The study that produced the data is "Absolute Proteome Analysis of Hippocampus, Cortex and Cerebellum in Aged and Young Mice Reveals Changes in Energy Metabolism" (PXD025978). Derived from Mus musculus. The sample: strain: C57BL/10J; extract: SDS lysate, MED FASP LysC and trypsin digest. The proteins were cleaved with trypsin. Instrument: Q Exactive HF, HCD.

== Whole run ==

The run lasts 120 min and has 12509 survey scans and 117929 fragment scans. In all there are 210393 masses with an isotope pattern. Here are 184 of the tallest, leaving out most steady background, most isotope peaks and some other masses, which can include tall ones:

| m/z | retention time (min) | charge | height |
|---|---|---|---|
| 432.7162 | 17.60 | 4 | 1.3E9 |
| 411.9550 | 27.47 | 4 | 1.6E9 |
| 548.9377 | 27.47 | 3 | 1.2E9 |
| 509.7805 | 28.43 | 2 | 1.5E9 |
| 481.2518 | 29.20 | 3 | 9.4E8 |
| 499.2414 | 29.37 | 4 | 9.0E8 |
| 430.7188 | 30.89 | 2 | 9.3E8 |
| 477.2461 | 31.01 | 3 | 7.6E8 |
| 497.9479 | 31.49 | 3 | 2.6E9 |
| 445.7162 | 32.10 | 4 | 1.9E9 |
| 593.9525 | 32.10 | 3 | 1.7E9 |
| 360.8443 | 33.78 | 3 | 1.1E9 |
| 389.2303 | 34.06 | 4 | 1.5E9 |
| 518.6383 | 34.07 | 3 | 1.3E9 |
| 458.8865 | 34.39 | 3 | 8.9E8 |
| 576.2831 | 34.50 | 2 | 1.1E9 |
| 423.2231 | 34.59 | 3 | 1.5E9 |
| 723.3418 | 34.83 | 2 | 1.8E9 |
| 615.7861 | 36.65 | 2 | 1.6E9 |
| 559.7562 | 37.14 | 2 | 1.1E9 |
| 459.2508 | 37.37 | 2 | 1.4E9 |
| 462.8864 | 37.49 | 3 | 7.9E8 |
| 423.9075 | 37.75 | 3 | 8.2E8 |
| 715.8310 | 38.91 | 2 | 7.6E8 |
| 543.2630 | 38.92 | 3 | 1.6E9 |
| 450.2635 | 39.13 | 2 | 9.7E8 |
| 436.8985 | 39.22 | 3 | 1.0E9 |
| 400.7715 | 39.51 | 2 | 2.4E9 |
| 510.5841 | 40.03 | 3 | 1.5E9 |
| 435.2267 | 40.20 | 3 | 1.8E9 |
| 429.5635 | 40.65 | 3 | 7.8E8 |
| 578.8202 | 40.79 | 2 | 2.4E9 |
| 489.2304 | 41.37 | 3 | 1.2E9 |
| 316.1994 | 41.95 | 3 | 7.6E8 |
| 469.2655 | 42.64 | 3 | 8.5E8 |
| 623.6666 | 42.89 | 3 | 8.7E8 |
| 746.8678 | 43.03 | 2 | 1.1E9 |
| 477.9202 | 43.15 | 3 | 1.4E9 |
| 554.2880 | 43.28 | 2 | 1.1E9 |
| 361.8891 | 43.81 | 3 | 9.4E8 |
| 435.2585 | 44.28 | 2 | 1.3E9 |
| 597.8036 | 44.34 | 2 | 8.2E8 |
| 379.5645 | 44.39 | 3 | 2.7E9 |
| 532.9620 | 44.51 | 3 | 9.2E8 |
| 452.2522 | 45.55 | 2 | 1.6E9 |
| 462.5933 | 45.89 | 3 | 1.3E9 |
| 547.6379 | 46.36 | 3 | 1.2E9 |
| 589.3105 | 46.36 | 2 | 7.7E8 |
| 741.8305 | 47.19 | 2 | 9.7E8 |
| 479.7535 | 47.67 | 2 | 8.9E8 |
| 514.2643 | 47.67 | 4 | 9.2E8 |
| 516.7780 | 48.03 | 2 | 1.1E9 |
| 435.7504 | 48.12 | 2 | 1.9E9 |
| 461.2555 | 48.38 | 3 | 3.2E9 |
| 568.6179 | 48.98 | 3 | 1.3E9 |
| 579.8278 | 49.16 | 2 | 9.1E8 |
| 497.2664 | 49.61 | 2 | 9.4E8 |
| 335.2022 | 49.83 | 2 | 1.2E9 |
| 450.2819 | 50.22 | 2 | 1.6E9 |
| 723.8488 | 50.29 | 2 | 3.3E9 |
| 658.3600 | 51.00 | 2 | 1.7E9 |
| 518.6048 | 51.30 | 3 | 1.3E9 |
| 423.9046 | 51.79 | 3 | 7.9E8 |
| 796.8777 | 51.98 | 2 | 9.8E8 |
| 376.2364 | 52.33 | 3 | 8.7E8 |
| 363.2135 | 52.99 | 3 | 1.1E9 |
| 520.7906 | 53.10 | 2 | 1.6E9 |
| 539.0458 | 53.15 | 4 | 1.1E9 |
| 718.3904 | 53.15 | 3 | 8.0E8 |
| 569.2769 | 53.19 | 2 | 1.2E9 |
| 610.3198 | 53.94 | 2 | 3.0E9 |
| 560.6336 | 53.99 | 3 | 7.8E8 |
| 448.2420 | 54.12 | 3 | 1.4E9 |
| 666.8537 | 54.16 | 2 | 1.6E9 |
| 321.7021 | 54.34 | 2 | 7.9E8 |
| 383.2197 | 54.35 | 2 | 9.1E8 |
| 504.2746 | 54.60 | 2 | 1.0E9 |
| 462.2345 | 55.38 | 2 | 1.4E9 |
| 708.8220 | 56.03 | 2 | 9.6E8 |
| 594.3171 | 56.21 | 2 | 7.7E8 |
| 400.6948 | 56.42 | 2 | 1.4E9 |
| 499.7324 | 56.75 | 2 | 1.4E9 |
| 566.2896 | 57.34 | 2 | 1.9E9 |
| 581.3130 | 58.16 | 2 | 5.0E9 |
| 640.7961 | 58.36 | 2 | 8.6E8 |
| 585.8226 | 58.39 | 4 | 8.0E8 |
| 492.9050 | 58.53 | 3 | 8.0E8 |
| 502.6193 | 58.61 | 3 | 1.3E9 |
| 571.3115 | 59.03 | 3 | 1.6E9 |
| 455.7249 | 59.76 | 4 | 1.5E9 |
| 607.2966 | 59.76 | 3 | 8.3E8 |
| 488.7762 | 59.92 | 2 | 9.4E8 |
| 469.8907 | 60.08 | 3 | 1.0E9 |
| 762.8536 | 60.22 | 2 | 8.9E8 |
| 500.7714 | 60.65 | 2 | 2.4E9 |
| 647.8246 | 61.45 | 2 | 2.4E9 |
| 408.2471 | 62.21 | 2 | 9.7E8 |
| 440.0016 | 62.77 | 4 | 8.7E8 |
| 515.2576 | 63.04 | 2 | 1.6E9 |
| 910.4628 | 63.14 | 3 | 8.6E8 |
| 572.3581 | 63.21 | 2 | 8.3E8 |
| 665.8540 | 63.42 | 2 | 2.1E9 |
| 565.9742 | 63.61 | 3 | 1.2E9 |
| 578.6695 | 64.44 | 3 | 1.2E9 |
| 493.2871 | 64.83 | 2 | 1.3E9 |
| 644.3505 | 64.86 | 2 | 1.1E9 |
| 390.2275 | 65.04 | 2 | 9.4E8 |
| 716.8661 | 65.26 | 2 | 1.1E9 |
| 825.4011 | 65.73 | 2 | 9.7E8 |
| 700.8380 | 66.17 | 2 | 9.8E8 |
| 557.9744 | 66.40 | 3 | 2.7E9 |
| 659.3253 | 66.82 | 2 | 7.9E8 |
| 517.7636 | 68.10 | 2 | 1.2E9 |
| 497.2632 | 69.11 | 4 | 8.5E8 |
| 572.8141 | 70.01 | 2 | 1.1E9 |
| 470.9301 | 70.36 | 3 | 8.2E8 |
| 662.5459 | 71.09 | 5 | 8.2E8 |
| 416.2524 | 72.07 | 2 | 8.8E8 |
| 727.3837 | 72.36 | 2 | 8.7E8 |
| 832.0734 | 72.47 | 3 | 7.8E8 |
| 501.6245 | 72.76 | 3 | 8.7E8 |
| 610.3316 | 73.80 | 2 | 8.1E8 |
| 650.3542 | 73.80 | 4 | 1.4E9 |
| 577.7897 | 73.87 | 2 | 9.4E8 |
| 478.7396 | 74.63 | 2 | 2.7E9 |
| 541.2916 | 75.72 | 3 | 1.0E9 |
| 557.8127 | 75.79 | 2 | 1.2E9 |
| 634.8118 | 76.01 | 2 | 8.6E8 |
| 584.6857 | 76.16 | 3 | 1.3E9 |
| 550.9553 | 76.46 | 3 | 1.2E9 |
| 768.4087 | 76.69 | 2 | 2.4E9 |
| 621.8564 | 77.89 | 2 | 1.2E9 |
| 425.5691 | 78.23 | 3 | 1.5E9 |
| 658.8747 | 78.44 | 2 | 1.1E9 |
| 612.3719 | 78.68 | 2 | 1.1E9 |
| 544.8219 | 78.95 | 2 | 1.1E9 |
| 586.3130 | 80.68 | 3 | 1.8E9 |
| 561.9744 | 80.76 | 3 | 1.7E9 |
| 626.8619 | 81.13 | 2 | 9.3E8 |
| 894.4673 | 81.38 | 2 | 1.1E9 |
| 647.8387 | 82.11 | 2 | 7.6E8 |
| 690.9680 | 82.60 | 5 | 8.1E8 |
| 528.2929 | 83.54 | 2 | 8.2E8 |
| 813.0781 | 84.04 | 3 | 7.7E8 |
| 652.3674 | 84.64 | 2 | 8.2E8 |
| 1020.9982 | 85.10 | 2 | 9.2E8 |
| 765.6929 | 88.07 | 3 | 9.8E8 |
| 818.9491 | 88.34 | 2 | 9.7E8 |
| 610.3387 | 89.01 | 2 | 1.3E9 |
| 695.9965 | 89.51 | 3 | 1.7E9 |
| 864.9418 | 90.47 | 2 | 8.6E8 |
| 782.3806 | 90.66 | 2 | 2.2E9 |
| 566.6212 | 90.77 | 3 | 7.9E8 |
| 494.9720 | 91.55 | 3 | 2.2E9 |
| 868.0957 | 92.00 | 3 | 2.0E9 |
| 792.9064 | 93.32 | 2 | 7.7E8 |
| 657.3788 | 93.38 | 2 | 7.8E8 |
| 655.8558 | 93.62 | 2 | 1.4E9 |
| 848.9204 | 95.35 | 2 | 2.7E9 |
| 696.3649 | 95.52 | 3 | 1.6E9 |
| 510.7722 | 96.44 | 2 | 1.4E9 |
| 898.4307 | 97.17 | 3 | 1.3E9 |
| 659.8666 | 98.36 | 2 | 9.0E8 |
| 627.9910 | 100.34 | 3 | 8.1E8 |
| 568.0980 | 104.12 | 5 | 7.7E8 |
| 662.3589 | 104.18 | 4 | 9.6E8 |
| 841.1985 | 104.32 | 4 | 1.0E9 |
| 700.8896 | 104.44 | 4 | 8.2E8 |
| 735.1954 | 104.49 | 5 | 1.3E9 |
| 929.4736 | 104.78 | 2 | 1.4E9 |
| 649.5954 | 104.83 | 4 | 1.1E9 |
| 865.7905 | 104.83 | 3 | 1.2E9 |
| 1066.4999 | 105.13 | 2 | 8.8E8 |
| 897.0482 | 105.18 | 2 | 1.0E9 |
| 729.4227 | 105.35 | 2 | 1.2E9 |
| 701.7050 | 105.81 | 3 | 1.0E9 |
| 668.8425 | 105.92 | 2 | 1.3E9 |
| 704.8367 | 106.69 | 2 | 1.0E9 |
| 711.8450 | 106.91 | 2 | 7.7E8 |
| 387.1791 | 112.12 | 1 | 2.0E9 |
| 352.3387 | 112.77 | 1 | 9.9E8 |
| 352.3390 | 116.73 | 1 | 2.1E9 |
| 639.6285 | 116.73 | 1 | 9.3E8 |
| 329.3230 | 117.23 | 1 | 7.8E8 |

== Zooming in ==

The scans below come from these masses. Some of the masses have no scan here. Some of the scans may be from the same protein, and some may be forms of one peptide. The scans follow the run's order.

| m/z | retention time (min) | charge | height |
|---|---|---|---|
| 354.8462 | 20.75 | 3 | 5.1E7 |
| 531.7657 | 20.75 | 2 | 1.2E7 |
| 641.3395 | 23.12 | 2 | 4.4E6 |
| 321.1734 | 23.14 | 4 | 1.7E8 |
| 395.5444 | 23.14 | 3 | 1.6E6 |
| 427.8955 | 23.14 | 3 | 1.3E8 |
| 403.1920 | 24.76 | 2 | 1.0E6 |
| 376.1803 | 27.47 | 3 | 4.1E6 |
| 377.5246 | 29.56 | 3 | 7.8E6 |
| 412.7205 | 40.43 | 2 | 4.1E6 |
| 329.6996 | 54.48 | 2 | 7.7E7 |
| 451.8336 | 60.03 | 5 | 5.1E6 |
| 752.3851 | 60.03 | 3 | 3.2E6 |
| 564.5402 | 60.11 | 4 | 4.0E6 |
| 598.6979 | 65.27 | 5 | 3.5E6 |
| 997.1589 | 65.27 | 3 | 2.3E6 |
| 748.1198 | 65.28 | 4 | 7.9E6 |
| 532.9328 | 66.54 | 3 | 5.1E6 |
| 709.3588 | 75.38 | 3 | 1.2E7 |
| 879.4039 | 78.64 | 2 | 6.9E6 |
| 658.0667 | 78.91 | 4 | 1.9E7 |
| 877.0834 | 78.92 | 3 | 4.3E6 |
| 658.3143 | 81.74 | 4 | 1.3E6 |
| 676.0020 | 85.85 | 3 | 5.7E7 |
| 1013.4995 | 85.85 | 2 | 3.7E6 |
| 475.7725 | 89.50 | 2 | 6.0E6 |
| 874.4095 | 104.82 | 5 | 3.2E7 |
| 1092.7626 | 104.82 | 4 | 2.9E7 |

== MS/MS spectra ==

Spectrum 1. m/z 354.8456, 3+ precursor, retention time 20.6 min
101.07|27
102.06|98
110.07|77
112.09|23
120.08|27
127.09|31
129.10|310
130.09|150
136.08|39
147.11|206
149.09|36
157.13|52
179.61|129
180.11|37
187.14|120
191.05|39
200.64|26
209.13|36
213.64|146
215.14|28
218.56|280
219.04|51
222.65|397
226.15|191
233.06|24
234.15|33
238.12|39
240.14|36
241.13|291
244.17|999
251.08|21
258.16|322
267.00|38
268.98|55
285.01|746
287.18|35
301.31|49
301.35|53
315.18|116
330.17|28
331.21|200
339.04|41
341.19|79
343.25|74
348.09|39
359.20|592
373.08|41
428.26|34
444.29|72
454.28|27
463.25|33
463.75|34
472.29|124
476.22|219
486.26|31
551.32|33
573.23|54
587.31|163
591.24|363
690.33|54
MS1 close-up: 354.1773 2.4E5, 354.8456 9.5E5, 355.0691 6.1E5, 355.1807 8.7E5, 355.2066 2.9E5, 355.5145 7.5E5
Fragment matches:
147.11 → y1
244.17 → y2
476.22 → y4
591.24 → y5
258.16 → b2
359.20 → b3
180.11 → b3^2
472.29 → b4
587.31 → b5
690.33 → b6
129.10 → y1-H2O
130.09 → y1-NH3
226.15 → y2-H2O
573.23 → y5-H2O
240.14 → b2-H2O
241.13 → b2-NH3
341.19 → b3-H2O
454.28 → b4-H2O
331.21 → a3
444.29 → a4
187.14 → int TL-CO
191.05 → int DC-CO
215.14 → int TL
219.04 → int DC
233.06 → int CE
330.17 → int TLD
348.09 → int DCE
102.06 → immonium E
112.09 → immonium R-NH3
Peptide call: TRTLDCEPK (0.99)
Protein: Glutamine synthetase (Glul, P15105)

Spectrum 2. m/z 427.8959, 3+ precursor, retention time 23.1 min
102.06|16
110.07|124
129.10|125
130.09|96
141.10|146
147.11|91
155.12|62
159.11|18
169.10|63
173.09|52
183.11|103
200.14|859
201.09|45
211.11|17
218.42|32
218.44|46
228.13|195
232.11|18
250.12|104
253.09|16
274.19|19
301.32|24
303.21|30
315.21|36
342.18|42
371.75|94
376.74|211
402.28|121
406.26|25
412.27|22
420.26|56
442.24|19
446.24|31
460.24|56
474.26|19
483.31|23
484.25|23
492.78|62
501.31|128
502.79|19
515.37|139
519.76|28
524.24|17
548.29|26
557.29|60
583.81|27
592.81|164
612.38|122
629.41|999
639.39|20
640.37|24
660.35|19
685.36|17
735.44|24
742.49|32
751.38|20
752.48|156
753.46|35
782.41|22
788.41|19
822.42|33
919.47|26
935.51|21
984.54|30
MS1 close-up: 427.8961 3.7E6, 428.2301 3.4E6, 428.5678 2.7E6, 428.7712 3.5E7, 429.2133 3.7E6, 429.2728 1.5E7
Fragment matches:
147.11 → y1
250.12 → y2
984.54 → y8
492.78 → y8^2
557.29 → y9^2
592.81 → y10^2
169.10 → b2
782.41 → b7
919.47 → b8
460.24 → b8^2
129.10 → y1-H2O
130.09 → y1-NH3
232.11 → y2-H2O
548.29 → y9-H2O^2
583.81 → y10-H2O^2
141.10 → a2
102.06 → immonium E
110.07 → immonium H
Peptide call: PAETNLRHICK (0.99)
Protein: Glutamine synthetase (Glul, P15105)

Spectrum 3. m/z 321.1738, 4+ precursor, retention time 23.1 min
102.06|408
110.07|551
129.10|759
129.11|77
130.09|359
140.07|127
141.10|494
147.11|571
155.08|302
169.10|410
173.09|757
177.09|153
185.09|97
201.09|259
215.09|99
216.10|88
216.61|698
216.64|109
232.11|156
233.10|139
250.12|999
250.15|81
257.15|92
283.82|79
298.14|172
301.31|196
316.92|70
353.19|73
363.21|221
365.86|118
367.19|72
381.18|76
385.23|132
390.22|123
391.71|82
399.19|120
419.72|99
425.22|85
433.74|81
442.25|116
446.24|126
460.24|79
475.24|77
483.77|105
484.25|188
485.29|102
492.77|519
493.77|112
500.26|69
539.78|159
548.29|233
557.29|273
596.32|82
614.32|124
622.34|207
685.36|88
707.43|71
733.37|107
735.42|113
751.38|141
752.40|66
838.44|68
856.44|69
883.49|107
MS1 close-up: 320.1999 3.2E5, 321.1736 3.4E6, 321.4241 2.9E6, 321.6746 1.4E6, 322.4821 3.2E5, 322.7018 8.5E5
Same neutral mass as scan 2, in a different charge state and at about the same time. Shared peaks include scan 2's b2, b8^2, y1, y2, y8^2 and y9^2.
Fragment matches:
147.11 → y1
250.12 → y2
363.21 → y3
500.26 → y4
385.23 → y6^2
257.15 → y6^3
883.49 → y7
442.25 → y7^2
492.77 → y8^2
557.29 → y9^2
169.10 → b2
298.14 → b3
399.19 → b4
391.71 → b7^2
460.24 → b8^2
129.10 → y1-H2O
130.09 → y1-NH3
232.11 → y2-H2O
233.10 → y2-NH3
433.74 → y7-NH3^2
483.77 → y8-H2O^2
548.29 → y9-H2O^2
381.18 → b4-H2O
141.10 → a2
316.92 → precursor-NH3^4
173.09 → int AE-CO
201.09 → int AE
216.10 → int TN
102.06 → immonium E
110.07 → immonium H
129.11 → immonium R
Peptide call: PAETNLRHICK (0.99)
Protein: Glutamine synthetase (Glul, P15105)

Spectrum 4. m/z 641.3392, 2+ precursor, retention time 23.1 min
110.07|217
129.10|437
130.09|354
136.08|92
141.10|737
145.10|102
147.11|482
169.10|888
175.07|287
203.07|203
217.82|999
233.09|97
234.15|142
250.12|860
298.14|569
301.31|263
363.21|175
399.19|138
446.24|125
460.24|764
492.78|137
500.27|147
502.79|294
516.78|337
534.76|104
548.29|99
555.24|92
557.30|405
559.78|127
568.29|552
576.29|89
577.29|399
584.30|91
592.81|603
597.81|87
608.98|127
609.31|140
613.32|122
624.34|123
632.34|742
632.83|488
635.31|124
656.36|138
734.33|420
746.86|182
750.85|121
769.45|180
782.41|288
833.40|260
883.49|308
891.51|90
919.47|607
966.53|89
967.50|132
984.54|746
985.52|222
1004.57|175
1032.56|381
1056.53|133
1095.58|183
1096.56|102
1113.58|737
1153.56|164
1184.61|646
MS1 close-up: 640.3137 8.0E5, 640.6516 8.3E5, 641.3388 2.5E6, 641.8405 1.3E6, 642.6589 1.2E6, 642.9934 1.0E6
Same neutral mass as scan 2, in a different charge state and at about the same time. The peaks in common include scan 2's b8, b8^2, y1, y2, y8, y8^2, y9^2 and y10^2.
Fragment matches:
147.11 → y1
250.12 → y2
363.21 → y3
500.27 → y4
656.36 → y5
769.45 → y6
883.49 → y7
984.54 → y8
492.78 → y8^2
1113.58 → y9
557.30 → y9^2
1184.61 → y10
592.81 → y10^2
169.10 → b2
298.14 → b3
399.19 → b4
782.41 → b7
919.47 → b8
460.24 → b8^2
1032.56 → b9
516.78 → b9^2
568.29 → b10^2
129.10 → y1-H2O
130.09 → y1-NH3
233.09 → y2-NH3
966.53 → y8-H2O
967.50 → y8-NH3
1095.58 → y9-H2O
1096.56 → y9-NH3
548.29 → y9-H2O^2
584.30 → y10-NH3^2
559.78 → b10-NH3^2
141.10 → a2
632.34 → precursor-H2O^2
632.83 → precursor-NH3^2
110.07 → immonium H
Peptide call: PAETNLRHICK (0.99)
Protein: Glutamine synthetase (Glul, P15105)

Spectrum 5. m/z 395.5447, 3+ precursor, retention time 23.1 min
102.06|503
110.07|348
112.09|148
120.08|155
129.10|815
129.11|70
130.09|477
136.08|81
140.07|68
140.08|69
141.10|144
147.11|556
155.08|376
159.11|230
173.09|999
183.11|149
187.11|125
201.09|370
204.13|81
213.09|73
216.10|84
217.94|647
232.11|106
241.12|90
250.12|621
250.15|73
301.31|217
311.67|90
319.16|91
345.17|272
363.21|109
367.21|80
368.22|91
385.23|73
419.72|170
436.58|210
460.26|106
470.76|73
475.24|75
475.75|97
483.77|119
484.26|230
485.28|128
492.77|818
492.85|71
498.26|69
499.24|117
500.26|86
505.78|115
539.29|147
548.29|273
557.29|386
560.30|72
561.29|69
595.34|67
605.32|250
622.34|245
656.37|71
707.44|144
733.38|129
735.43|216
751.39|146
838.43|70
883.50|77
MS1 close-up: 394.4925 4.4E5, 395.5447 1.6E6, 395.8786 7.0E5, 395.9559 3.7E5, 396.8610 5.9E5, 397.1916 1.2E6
Compared with scan 4, the neutral mass is about 97.05 Da lighter. The two peak together, so the shorter may have broken off the longer in the ion source. Recurring here: that scan's y1, y2, y3, y5, y7, y8^2 and y9^2. Shifted by that mass: scan 4's b3 to 201.09 (b2 here).
Fragment matches:
147.11 → y1
250.12 → y2
363.21 → y3
500.26 → y4
656.37 → y5
385.23 → y6^2
883.50 → y7
492.77 → y8^2
557.29 → y9^2
201.09 → b2
129.10 → y1-H2O
130.09 → y1-NH3
232.11 → y2-H2O
483.77 → y8-H2O^2
484.26 → y8-NH3^2
548.29 → y9-H2O^2
173.09 → a2
216.10 → int TN
485.28 → int TNLR
102.06 → immonium E
110.07 → immonium H
112.09 → immonium R-NH3
129.11 → immonium R
Peptide call: AETNLRHICK (0.99)
Protein: Glutamine synthetase (Glul, P15105)

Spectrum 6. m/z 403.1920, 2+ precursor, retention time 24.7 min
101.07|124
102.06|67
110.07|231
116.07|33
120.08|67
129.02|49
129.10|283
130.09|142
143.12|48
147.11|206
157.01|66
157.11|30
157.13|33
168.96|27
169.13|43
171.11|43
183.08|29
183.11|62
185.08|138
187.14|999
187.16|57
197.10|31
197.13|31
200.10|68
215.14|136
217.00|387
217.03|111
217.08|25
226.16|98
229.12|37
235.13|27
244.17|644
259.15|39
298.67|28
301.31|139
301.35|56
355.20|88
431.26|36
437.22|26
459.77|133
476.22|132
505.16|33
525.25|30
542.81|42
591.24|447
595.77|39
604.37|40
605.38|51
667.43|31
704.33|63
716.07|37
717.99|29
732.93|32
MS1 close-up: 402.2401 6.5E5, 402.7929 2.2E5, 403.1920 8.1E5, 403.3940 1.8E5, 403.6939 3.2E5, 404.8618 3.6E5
Against scan 1, the neutral mass is about 257.15 Da lighter. Shared peaks include that scan's y1, y2, y4 and y5. Shifted by that mass: scan 1's b4 to 215.14 (b2 here).
Fragment matches:
147.11 → y1
244.17 → y2
476.22 → y4
591.24 → y5
704.33 → y6
215.14 → b2
129.10 → y1-H2O
130.09 → y1-NH3
226.16 → y2-H2O
355.20 → y3-H2O
197.13 → b2-H2O
187.14 → a2
229.12 → int LD
102.06 → immonium E
Peptide call: TLDCEPK (0.99)
Protein: Glutamine synthetase (Glul, P15105)

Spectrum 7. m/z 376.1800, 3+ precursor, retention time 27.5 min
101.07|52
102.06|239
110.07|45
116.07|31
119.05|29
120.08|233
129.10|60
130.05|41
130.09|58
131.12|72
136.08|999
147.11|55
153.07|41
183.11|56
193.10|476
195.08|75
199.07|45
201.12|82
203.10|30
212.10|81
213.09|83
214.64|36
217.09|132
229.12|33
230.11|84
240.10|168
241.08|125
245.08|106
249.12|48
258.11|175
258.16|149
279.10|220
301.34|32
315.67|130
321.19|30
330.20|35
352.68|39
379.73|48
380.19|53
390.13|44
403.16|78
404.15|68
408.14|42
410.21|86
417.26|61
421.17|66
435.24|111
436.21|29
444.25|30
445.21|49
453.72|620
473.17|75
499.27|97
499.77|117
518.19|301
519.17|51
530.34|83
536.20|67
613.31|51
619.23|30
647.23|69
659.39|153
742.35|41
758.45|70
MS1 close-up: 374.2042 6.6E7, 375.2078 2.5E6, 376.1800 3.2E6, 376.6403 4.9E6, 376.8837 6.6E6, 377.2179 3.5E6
Fragment matches:
203.10 → y2
258.16 → y4^2
315.67 → y5^2
380.19 → y6^2
453.72 → y7^2
613.31 → y5-NH3
742.35 → y6-NH3
445.21 → y7-NH3^2
193.10 → a2
245.08 → int ED
102.06 → immonium E
120.08 → immonium F
136.08 → immonium Y
Peptide call: GYFEDRRPS (0.99)
Protein: Glutamine synthetase (Glul, P15105)

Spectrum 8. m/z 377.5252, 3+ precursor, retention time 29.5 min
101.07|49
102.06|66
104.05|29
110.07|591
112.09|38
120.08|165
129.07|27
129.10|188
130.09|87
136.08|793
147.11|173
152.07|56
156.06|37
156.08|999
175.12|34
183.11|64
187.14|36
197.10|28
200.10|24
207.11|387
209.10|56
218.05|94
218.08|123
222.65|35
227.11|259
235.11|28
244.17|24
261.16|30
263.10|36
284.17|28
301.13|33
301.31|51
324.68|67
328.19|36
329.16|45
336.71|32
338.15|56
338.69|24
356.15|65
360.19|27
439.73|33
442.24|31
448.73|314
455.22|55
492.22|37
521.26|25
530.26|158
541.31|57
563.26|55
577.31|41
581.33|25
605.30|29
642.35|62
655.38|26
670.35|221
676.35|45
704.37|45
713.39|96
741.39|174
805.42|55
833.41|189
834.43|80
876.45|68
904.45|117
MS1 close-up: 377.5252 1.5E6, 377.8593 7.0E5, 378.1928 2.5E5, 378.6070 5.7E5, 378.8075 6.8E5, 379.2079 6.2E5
Fragment matches:
156.08 → y1
227.11 → y2
356.15 → y3
455.22 → y4
448.73 → y8^2
530.26 → y9^2
235.11 → b2
563.26 → b5
676.35 → b6
904.45 → b8
209.10 → y2-H2O
338.15 → y3-H2O
439.73 → y8-H2O^2
521.26 → y9-H2O^2
207.11 → a2
876.45 → a8
329.16 → int GRD
442.24 → int GRDI
102.06 → immonium E
110.07 → immonium H
112.09 → immonium R-NH3
136.08 → immonium Y
Peptide call: AYGRDIVEAH (0.99)
Protein: Glutamine synthetase (Glul, P15105)

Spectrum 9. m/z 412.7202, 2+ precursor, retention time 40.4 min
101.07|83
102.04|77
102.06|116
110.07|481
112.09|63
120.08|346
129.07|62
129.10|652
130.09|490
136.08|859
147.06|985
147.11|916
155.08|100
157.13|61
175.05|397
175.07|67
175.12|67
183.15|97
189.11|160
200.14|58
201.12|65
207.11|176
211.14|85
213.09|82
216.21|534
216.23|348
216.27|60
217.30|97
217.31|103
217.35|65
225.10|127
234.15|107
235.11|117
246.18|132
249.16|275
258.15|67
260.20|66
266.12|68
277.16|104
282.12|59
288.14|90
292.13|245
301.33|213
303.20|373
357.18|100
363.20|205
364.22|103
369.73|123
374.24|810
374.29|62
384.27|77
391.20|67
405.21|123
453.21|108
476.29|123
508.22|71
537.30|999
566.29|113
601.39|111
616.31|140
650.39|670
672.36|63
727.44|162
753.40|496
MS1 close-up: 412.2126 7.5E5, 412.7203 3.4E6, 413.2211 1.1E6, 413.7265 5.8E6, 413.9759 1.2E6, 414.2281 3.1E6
Fragment matches:
147.11 → y1
246.18 → y2
303.20 → y3
374.24 → y4
537.30 → y5
650.39 → y6
753.40 → y7
175.05 → b2
288.14 → b3
129.10 → y1-H2O
130.09 → y1-NH3
147.06 → a2
101.07 → int AG-CO
129.07 → int AG
207.11 → int YA-CO
235.11 → int YA
249.16 → int LY-CO
277.16 → int LY
292.13 → int YAG
391.20 → int YAGV
405.21 → int LYAG
136.08 → immonium Y
Peptide call: ACLYAGVK (0.99)
Protein: Glutamine synthetase (Glul, P15105)

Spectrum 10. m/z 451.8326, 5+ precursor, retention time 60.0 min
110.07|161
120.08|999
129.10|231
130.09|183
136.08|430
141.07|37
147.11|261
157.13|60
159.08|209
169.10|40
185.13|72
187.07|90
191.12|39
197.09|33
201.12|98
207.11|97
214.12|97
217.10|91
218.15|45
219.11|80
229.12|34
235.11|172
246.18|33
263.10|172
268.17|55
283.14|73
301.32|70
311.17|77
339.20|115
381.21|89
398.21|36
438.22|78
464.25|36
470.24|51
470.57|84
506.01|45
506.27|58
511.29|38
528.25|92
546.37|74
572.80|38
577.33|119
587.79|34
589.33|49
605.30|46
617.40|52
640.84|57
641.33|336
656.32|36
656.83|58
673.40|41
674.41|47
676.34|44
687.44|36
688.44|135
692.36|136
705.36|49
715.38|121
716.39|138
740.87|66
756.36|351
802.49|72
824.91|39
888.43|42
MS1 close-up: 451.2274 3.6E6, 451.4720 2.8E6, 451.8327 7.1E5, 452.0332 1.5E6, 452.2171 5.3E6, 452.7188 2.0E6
Fragment matches:
147.11 → y1
246.18 → y2
640.84 → y11^2
740.87 → y13^2
235.11 → b2
676.34 → b6
129.10 → y1-H2O
130.09 → y1-NH3
217.10 → b2-H2O
207.11 → a2
110.07 → immonium H
136.08 → immonium Y
Peptide call: AYGRDIVEAHYRACLYAGVK (0.90)
Protein: Glutamine synthetase (Glul, P15105)

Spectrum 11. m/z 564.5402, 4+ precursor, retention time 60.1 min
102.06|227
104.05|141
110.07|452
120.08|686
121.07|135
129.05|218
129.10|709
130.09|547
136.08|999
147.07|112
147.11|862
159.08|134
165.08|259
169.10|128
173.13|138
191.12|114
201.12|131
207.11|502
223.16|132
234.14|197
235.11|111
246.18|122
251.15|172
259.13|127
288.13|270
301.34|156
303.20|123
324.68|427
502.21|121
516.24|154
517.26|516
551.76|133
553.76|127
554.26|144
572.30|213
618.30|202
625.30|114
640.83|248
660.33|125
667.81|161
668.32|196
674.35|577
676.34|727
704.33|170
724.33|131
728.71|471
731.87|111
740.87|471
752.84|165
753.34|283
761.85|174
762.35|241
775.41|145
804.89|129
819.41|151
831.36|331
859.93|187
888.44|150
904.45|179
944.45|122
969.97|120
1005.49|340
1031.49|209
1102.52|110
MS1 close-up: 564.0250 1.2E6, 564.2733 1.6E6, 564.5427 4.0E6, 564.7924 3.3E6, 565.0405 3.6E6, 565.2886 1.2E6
Same neutral mass as scan 10, in a different charge state and at about the same time. Shared peaks include that scan's b2, b6, y1, y2, y11^2 and y13^2.
Fragment matches:
147.11 → y1
246.18 → y2
303.20 → y3
572.30 → y10^2
640.83 → y11^2
740.87 → y13^2
674.35 → y18^3
728.71 → y19^3
235.11 → b2
676.34 → b6
775.41 → b7
904.45 → b8
859.93 → b15^2
1005.49 → b18^2
129.10 → y1-H2O
130.09 → y1-NH3
731.87 → y13-H2O^2
207.11 → a2
102.06 → immonium E
110.07 → immonium H
136.08 → immonium Y
Peptide call: AYGRDIVEAHYRACLYAGVK (0.99)
Protein: Glutamine synthetase (Glul, P15105)

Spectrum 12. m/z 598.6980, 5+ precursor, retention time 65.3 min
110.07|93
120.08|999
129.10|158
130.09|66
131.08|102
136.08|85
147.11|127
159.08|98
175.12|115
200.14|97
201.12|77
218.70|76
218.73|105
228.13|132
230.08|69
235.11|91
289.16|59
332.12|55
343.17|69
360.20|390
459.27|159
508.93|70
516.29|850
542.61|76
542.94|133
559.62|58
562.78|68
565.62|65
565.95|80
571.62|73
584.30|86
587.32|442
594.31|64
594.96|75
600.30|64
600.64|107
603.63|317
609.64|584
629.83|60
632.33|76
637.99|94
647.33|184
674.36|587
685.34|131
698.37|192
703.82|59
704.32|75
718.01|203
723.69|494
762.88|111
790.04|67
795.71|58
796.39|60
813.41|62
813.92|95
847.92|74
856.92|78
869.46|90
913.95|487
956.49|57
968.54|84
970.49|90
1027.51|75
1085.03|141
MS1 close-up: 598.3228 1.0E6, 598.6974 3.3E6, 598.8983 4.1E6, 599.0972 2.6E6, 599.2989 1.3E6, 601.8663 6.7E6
Fragment matches:
175.12 → y1
289.16 → y2
360.20 → y3
459.27 → y4
516.29 → y5
587.32 → y6
674.36 → y7
228.13 → b3
629.83 → b12^2
698.37 → b13^2
762.88 → b14^2
508.93 → b14^3
813.41 → b15^2
542.61 → b15^3
856.92 → b16^2
571.62 → b16^3
913.95 → b17^2
609.64 → b17^3
970.49 → b18^2
647.33 → b18^3
1027.51 → b19^2
685.34 → b19^3
1085.03 → b20^2
723.69 → b20^3
847.92 → b16-H2O^2
200.14 → a3
131.08 → int TG-CO
159.08 → int TG
230.08 → int DN
235.11 → int FS
110.07 → immonium H
120.08 → immonium F
542.94 → b15^3 M+1
813.92 → b15^2 M+1
Peptide call: GGLDNARRLTGFHETSNINDFSAGVANR (0.99)
Protein: Glutamine synthetase (Glul, P15105)

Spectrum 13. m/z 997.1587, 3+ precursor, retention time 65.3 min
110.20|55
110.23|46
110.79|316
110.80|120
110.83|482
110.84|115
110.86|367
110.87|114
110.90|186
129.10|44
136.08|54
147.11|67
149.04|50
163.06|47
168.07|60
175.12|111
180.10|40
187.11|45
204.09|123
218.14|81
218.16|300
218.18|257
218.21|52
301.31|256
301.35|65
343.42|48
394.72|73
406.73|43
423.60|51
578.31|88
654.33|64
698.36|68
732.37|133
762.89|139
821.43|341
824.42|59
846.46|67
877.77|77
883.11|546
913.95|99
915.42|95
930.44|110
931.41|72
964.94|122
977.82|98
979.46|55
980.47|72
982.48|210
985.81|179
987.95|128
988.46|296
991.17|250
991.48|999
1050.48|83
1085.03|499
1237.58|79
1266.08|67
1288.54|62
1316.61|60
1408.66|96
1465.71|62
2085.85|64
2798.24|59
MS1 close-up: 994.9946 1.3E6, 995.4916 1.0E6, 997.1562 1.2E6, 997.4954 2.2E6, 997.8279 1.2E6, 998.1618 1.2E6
Same neutral mass as scan 12, at another charge and at about the same time. Recurring here: that scan's b13^2, b14^2, b17^2, b20^2 and y1.
Fragment matches:
175.12 → y1
821.43 → y8
1050.48 → y10
1465.71 → y14
698.36 → b13^2
762.89 → b14^2
913.95 → b17^2
1085.03 → b20^2
1237.58 → b23^2
931.41 → y17-NH3^2
991.17 → precursor-H2O^3
991.48 → precursor-NH3^3
Peptide call: GGLDNARRLTGFHETSNINDFSAGVANR (0.90)
Protein: Glutamine synthetase (Glul, P15105)

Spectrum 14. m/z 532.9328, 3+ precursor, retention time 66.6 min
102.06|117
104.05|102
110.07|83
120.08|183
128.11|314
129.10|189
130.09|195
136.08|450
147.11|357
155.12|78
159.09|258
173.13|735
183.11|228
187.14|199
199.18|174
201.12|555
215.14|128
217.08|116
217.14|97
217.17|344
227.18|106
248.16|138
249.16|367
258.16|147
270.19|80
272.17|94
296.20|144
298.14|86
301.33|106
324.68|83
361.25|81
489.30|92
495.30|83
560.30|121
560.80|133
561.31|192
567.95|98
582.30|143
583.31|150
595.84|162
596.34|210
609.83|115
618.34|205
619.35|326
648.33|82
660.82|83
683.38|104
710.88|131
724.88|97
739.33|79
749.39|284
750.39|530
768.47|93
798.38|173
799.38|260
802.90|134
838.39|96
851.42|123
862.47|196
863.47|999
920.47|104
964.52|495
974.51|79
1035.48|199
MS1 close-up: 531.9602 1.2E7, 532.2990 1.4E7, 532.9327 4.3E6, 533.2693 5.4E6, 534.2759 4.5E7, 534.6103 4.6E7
Fragment matches:
147.11 → y1
920.47 → y9
1035.48 → y10
660.82 → y12^2
129.10 → y1-H2O
130.09 → y1-NH3
249.16 → a2
102.06 → immonium E
136.08 → immonium Y
159.09 → immonium W
Peptide call: YIWVDGTGEGLRCK (0.55)
Protein: Glutamine synthetase (Glul, P15105), if the peptide is right

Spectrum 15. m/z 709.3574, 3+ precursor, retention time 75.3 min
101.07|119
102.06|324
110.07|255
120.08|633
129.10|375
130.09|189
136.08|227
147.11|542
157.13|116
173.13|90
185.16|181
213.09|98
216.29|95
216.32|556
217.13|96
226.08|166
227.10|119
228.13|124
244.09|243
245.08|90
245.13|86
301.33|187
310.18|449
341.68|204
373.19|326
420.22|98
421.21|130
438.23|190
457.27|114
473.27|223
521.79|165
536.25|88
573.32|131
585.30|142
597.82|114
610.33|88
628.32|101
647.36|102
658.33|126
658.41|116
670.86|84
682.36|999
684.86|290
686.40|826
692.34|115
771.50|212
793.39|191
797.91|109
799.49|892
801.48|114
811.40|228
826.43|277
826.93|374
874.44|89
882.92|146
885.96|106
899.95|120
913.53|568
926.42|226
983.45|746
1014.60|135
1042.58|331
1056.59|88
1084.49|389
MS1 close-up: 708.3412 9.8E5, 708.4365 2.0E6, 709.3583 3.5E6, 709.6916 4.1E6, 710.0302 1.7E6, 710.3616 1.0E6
Fragment matches:
147.11 → y1
310.18 → y2
438.23 → y3
585.30 → y4
682.36 → y5
341.68 → y5^2
811.40 → y6
926.42 → y7
983.45 → y8
1084.49 → y9
573.32 → b5
686.40 → b6
799.49 → b7
913.53 → b8
457.27 → b8^2
1042.58 → b9
521.79 → b9^2
658.33 → b12^2
129.10 → y1-H2O
130.09 → y1-NH3
420.22 → y3-H2O
421.21 → y3-NH3
793.39 → y6-H2O
899.95 → b16-H2O^2
185.16 → a2
658.41 → a6
217.13 → int PF-CO
226.08 → int NE-H2O
227.10 → int EP
228.13 → int LN
244.09 → int NE
245.08 → int DE
245.13 → int PF
373.19 → int PFQ
536.25 → int PFQY
101.07 → immonium Q
102.06 → immonium E
120.08 → immonium F
136.08 → immonium Y
Peptide call: IVRTCLLNETGDEPFQYK (0.99)
Protein: Glutamine synthetase (Glul, P15105)

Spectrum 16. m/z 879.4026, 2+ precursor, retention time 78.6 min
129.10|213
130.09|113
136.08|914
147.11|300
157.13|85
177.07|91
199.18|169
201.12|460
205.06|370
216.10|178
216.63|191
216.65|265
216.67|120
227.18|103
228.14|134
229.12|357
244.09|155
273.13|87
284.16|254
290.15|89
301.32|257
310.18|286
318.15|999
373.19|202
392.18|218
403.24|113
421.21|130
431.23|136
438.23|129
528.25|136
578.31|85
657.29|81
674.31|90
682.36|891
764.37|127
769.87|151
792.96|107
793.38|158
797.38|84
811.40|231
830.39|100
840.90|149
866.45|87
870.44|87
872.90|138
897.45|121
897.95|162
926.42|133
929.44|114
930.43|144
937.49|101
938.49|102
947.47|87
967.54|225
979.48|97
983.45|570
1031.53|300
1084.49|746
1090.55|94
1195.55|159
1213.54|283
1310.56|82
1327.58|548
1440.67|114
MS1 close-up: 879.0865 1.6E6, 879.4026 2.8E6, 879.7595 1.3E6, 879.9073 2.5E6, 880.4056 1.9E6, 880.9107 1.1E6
Against scan 15, the neutral mass is about 368.26 Da lighter. Shared peaks include scan 15's y1, y2, y3, y5, y6, y7, y8 and y9. Moved by the same mass: that scan's b5 to 205.06 (b2 here), b6 to 318.15 (b3 here), b7 to 431.23 (b4 here), b9 to 674.31 (b6 here).
Fragment matches:
147.11 → y1
310.18 → y2
438.23 → y3
682.36 → y5
811.40 → y6
926.42 → y7
983.45 → y8
1084.49 → y9
1213.54 → y10
1327.58 → y11
1440.67 → y12
205.06 → b2
318.15 → b3
431.23 → b4
674.31 → b6
129.10 → y1-H2O
130.09 → y1-NH3
421.21 → y3-NH3
793.38 → y6-H2O
1310.56 → y11-NH3
528.25 → b5-NH3
657.29 → b6-NH3
177.07 → a2
290.15 → a3
403.24 → a4
199.18 → int LL-CO
216.10 → int NE-CO
227.18 → int LL
228.14 → int LN
244.09 → int NE
373.19 → int PFQ
136.08 → immonium Y
Peptide call: TCLLNETGDEPFQYK (0.99)
Protein: Glutamine synthetase (Glul, P15105)

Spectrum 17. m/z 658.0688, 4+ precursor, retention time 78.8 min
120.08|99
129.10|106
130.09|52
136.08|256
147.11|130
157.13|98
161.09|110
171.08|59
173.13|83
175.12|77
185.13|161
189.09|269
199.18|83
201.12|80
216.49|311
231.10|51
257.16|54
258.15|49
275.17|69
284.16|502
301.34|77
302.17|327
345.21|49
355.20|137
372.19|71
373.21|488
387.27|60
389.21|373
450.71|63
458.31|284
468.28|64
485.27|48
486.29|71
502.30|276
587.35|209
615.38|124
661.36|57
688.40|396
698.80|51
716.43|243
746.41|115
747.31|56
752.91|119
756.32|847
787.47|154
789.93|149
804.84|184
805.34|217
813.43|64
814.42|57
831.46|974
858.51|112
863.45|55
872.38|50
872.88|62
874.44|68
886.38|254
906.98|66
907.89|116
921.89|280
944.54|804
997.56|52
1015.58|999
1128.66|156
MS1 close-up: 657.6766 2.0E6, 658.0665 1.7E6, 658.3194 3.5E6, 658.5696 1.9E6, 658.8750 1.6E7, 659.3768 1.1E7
Fragment matches:
175.12 → y1
387.27 → y3
458.31 → y4
587.35 → y5
688.40 → y6
787.47 → y7
858.51 → y8
698.80 → b12^2
756.32 → b13^2
804.84 → b14^2
886.38 → b15^2
921.89 → b16^2
257.16 → y2-NH3
747.31 → b13-H2O^2
120.08 → immonium F
136.08 → immonium Y
805.34 → b14^2 M+1
Peptide call: GYFEDRRPSANCDPYAVTEAIVR (0.90)
Protein: Glutamine synthetase (Glul, P15105)
Likely co-fragmented peptide: TSIAIDTIINQK (2+, m/z 658.87): y1 147.11, b2 189.09, y2 275.17, b3 302.17, b4 373.21, y3 389.21, b5 486.29, y4 502.30, y5 615.38, y6 716.43, y7 831.46, y8 944.54, y9 1015.58, y10 1128.66

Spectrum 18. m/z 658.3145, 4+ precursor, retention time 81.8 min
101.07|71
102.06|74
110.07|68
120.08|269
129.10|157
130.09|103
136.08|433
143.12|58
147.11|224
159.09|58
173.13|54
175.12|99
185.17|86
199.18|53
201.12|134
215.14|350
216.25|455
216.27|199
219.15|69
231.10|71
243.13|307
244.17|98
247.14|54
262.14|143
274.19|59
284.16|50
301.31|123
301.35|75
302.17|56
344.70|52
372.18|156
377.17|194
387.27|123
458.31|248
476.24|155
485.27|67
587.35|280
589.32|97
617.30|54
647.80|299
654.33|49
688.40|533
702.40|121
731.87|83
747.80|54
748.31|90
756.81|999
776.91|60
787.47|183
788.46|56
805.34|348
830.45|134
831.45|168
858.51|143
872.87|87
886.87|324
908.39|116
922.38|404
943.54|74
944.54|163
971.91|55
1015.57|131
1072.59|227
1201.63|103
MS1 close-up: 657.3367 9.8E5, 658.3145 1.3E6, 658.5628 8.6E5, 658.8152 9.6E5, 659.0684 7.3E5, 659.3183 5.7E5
Relative to scan 17, the neutral mass is about 0.98 Da heavier. Shared peaks include scan 17's y1, y3, y4, y5, y6, y7 and y8. Moved by the same mass, divided by the ion's charge: that scan's b13^2 to 756.81, b14^2 to 805.34, b15^2 to 886.87, b16^2 to 922.38.
Fragment matches:
175.12 → y1
274.19 → y2
387.27 → y3
458.31 → y4
587.35 → y5
688.40 → y6
344.70 → y6^2
787.47 → y7
858.51 → y8
647.80 → b11^2
756.81 → b13^2
805.34 → b14^2
886.87 → b15^2
922.38 → b16^2
971.91 → b17^2
747.80 → b13-H2O^2
748.31 → b13-NH3^2
173.13 → int VT-CO
201.12 → int VT
231.10 → int TE
102.06 → immonium E
120.08 → immonium F
136.08 → immonium Y
Peptide call: GYFEDRRPSAN(deam)CDPYAVTEAIVR (0.80)
Protein: Glutamine synthetase (Glul, P15105), if the peptide is right

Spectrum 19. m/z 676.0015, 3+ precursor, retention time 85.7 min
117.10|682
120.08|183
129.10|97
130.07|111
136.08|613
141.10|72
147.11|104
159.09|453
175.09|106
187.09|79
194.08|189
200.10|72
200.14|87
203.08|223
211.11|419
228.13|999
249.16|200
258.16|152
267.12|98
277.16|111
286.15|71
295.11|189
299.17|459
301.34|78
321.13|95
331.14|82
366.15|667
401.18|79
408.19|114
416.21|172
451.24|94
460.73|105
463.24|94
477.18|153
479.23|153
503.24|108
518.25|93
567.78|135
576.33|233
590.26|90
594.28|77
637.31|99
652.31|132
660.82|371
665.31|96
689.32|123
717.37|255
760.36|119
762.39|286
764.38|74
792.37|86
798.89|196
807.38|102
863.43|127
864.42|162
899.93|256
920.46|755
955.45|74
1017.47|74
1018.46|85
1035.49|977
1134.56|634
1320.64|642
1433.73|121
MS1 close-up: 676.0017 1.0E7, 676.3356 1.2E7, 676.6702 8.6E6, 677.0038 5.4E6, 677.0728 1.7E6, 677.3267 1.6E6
Fragment matches:
147.11 → y1
576.33 → y5
762.39 → y7
920.46 → y9
460.73 → y9^2
1035.49 → y10
518.25 → y10^2
1134.56 → y11
567.78 → y11^2
1320.64 → y12
660.82 → y12^2
1433.73 → y13
717.37 → y13^2
798.89 → y14^2
864.42 → y15^2
899.93 → y16^2
228.13 → b2
299.17 → b3
129.10 → y1-H2O
1017.47 → y10-H2O
1018.46 → y10-NH3
652.31 → y12-NH3^2
955.45 → y17-NH3^2
211.11 → b2-NH3
200.14 → a2
175.09 → int AM-CO
200.10 → int QA
203.08 → int AM
249.16 → int YI-CO
258.16 → int WV-CO
267.12 → int MY-CO
277.16 → int YI
286.15 → int WV
295.11 → int MY
331.14 → int QAM
366.15 → int AMY
401.18 → int WVD
408.19 → int MYI
463.24 → int YIW
479.23 → int AMYI
594.28 → int MYIW
136.08 → immonium Y
159.09 → immonium W
Peptide call: VQAMYIWVDGTGEGLRCK (0.99)
Protein: Glutamine synthetase (Glul, P15105)

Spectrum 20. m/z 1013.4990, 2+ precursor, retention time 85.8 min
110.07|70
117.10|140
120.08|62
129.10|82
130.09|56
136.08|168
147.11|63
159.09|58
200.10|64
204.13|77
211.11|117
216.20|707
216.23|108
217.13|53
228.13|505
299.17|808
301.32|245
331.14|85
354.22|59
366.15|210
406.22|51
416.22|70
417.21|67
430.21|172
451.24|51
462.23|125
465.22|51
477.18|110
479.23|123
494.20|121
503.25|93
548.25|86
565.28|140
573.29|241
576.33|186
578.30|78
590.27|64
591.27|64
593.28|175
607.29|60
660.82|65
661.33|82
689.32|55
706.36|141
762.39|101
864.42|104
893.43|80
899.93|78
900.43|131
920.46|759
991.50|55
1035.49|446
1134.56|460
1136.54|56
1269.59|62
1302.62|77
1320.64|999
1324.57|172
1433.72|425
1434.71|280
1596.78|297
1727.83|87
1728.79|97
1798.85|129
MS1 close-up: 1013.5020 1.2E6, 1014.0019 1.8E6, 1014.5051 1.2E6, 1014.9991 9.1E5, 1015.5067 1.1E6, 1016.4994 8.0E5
Same neutral mass as scan 19, at another charge and at about the same time. Shared peaks include scan 19's y9, y10, y11, y12, y12^2, y13, y15^2 and y16^2.
Fragment matches:
147.11 → y1
406.22 → y3
576.33 → y5
762.39 → y7
920.46 → y9
1035.49 → y10
1134.56 → y11
1320.64 → y12
660.82 → y12^2
1433.72 → y13
1596.78 → y14
1727.83 → y15
864.42 → y15^2
1798.85 → y16
899.93 → y16^2
228.13 → b2
299.17 → b3
430.21 → b4
593.28 → b5
706.36 → b6
991.50 → b8
129.10 → y1-H2O
130.09 → y1-NH3
1302.62 → y12-H2O
211.11 → b2-NH3
689.32 → b6-NH3
565.28 → a5
200.10 → int QA
331.14 → int QAM
366.15 → int AMY
479.23 → int AMYI
494.20 → int QAMY
136.08 → immonium Y
159.09 → immonium W
900.43 → y16^2 M+1
Peptide call: VQAMYIWVDGTGEGLRCK (0.99)
Protein: Glutamine synthetase (Glul, P15105)

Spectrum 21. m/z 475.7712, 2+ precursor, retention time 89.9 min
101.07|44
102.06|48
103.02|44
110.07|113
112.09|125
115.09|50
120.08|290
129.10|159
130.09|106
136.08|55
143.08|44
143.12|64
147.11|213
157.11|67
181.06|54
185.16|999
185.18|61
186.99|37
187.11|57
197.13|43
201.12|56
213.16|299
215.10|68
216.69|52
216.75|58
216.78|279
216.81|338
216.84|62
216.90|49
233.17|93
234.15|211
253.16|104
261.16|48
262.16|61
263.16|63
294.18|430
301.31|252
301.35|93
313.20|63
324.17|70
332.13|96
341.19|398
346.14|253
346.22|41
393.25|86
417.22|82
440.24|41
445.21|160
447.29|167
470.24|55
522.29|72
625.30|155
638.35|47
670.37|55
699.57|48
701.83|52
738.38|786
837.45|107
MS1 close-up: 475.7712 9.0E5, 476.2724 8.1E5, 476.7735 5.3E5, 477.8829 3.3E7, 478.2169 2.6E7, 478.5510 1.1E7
Fragment matches:
147.11 → y1
294.18 → y2
393.25 → y3
522.29 → y4
625.30 → y5
738.38 → y6
837.45 → y7
213.16 → b2
129.10 → y1-H2O
130.09 → y1-NH3
185.16 → a2
332.13 → int CEV
346.14 → int LCE
445.21 → int VLCE
102.06 → immonium E
120.08 → immonium F
Peptide call: LVLCEVFK (0.99)
Protein: Glutamine synthetase (Glul, P15105)

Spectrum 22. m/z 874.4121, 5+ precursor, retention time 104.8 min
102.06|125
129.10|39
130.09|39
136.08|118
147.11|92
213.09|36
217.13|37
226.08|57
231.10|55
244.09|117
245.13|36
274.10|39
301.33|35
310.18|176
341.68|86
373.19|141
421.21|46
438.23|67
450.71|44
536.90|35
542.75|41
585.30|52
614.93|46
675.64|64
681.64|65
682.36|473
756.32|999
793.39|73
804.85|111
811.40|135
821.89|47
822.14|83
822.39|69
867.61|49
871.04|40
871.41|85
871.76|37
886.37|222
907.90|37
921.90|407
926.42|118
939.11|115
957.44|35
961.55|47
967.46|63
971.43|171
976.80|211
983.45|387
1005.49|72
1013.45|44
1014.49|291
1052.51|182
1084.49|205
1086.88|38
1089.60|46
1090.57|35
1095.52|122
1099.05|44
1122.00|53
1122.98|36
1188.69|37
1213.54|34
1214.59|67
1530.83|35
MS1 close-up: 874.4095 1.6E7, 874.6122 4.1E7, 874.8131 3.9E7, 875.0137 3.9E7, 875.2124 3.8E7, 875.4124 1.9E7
Relative to scan 17, the neutral mass is about 1738.78 Da heavier. The peaks in common include that scan's b13^2, b14^2, b15^2 and b16^2.
Fragment matches:
147.11 → y1
310.18 → y2
438.23 → y3
585.30 → y4
682.36 → y5
341.68 → y5^2
811.40 → y6
926.42 → y7
983.45 → y8
1084.49 → y9
542.75 → y9^2
1213.54 → y10
1099.05 → y19^2
756.32 → b13^2
804.85 → b14^2
536.90 → b14^3
886.37 → b15^2
921.90 → b16^2
614.93 → b16^3
971.43 → b17^2
681.64 → b18^3
1122.00 → b20^2
939.11 → b25^3
976.80 → b26^3
1014.49 → b27^3
1052.51 → b28^3
1095.52 → b29^3
129.10 → y1-H2O
130.09 → y1-NH3
421.21 → y3-NH3
793.39 → y6-H2O
1013.45 → b18-NH3^2
213.09 → int DP
217.13 → int PF-CO
226.08 → int NE-H2O
231.10 → int TE
244.09 → int NE
245.13 → int PF
274.10 → int TGD
373.19 → int PFQ
102.06 → immonium E
136.08 → immonium Y
Peptide call: GYFEDRRPSANCDPYAVTEAIVRTCLLNETGDEPFQYK (0.99)
Protein: Glutamine synthetase (Glul, P15105)

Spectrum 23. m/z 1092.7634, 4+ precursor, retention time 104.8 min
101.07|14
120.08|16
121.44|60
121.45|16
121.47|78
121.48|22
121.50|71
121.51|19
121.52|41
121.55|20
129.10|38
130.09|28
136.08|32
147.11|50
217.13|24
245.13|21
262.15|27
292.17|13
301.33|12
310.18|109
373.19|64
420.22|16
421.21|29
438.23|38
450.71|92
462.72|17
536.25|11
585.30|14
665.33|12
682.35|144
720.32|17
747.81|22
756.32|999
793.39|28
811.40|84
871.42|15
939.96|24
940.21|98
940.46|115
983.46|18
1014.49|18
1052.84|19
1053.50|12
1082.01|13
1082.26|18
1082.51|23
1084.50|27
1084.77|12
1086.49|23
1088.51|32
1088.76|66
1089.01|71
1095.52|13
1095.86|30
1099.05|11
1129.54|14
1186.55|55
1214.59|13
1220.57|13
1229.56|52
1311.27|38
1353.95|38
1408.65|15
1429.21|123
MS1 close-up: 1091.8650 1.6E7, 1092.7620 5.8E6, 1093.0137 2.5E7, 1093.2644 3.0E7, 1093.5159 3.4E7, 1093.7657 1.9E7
The same neutral mass as scan 22, in a different charge state and at about the same time. The peaks in common include scan 22's y1, y2, y3, y4, y5, y6, y9 and y19^2.
Fragment matches:
147.11 → y1
310.18 → y2
438.23 → y3
585.30 → y4
682.35 → y5
811.40 → y6
1084.50 → y9
1099.05 → y19^2
1429.21 → y25^2
462.72 → b7^2
756.32 → b13^2
1014.49 → b27^3
1095.52 → b29^3
1186.55 → b32^3
1229.56 → b33^3
129.10 → y1-H2O
130.09 → y1-NH3
292.17 → y2-H2O
420.22 → y3-H2O
421.21 → y3-NH3
665.33 → y5-NH3
793.39 → y6-H2O
747.81 → b13-NH3^2
1088.51 → precursor-NH3^4
217.13 → int PF-CO
245.13 → int PF
373.19 → int PFQ
536.25 → int PFQY
101.07 → immonium Q
120.08 → immonium F
136.08 → immonium Y
1088.76 → precursor-NH3^4 M+1
1089.01 → precursor-NH3^4 M+2
1095.86 → b29^3 M+1
Peptide call: GYFEDRRPSANCDPYAVTEAIVRTCLLNETGDEPFQYK (0.90)
Protein: Glutamine synthetase (Glul, P15105)

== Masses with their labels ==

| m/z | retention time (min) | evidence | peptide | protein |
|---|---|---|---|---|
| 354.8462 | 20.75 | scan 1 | TRTLDCEPK | Glul |
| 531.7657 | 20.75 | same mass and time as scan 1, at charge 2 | TRTLDCEPK | Glul |
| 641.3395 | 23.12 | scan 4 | PAETNLRHICK | Glul |
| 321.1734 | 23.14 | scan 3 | PAETNLRHICK | Glul |
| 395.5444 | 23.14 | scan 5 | AETNLRHICK | Glul |
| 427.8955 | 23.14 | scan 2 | PAETNLRHICK | Glul |
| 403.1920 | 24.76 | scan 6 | TLDCEPK | Glul |
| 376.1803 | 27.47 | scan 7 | GYFEDRRPS | Glul |
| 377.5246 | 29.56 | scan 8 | AYGRDIVEAH | Glul |
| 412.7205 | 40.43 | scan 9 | ACLYAGVK | Glul |
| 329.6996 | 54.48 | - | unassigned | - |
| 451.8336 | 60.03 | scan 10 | AYGRDIVEAHYRACLYAGVK | Glul |
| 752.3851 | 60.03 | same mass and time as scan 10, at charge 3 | AYGRDIVEAHYRACLYAGVK | Glul |
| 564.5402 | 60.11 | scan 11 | AYGRDIVEAHYRACLYAGVK | Glul |
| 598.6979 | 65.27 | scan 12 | GGLDNARRLTGFHETSNINDFSAGVANR | Glul |
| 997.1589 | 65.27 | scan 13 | GGLDNARRLTGFHETSNINDFSAGVANR | Glul |
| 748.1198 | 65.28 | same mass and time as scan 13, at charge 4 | GGLDNARRLTGFHETSNINDFSAGVANR | Glul |
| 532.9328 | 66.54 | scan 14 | YIWVDGTGEGLRCK (uncertain) | Glul, if the peptide is right |
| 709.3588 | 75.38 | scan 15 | IVRTCLLNETGDEPFQYK | Glul |
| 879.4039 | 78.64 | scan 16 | TCLLNETGDEPFQYK | Glul |
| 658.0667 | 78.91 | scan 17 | GYFEDRRPSANCDPYAVTEAIVR | Glul |
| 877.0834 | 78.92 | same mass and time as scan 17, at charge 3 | GYFEDRRPSANCDPYAVTEAIVR | Glul |
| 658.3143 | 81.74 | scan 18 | GYFEDRRPSAN(deam)CDPYAVTEAIVR (uncertain) | Glul, if the peptide is right |
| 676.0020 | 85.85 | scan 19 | VQAMYIWVDGTGEGLRCK | Glul |
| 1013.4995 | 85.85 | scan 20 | VQAMYIWVDGTGEGLRCK | Glul |
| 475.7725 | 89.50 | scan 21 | LVLCEVFK | Glul |
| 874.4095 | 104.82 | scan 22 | GYFEDRRPSANCDPYAVTEAIVRTCLLNETGDEPFQYK | Glul |
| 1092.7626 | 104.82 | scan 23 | GYFEDRRPSANCDPYAVTEAIVRTCLLNETGDEPFQYK | Glul |

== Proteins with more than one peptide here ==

- Scans 1, 2, 3, 4, 5, 6, 7, 8, 9, 10, 11, 12, 13, 15, 16, 17, 19, 20, 21, 22 and 23: 15 peptides of Glutamine synthetase (Glul, P15105). These scans cover residues 26-52, 96-103, 108-118, 170-189, 292-319 and 335-372 of its 373 residues. Scans 14 and 18 may belong here too.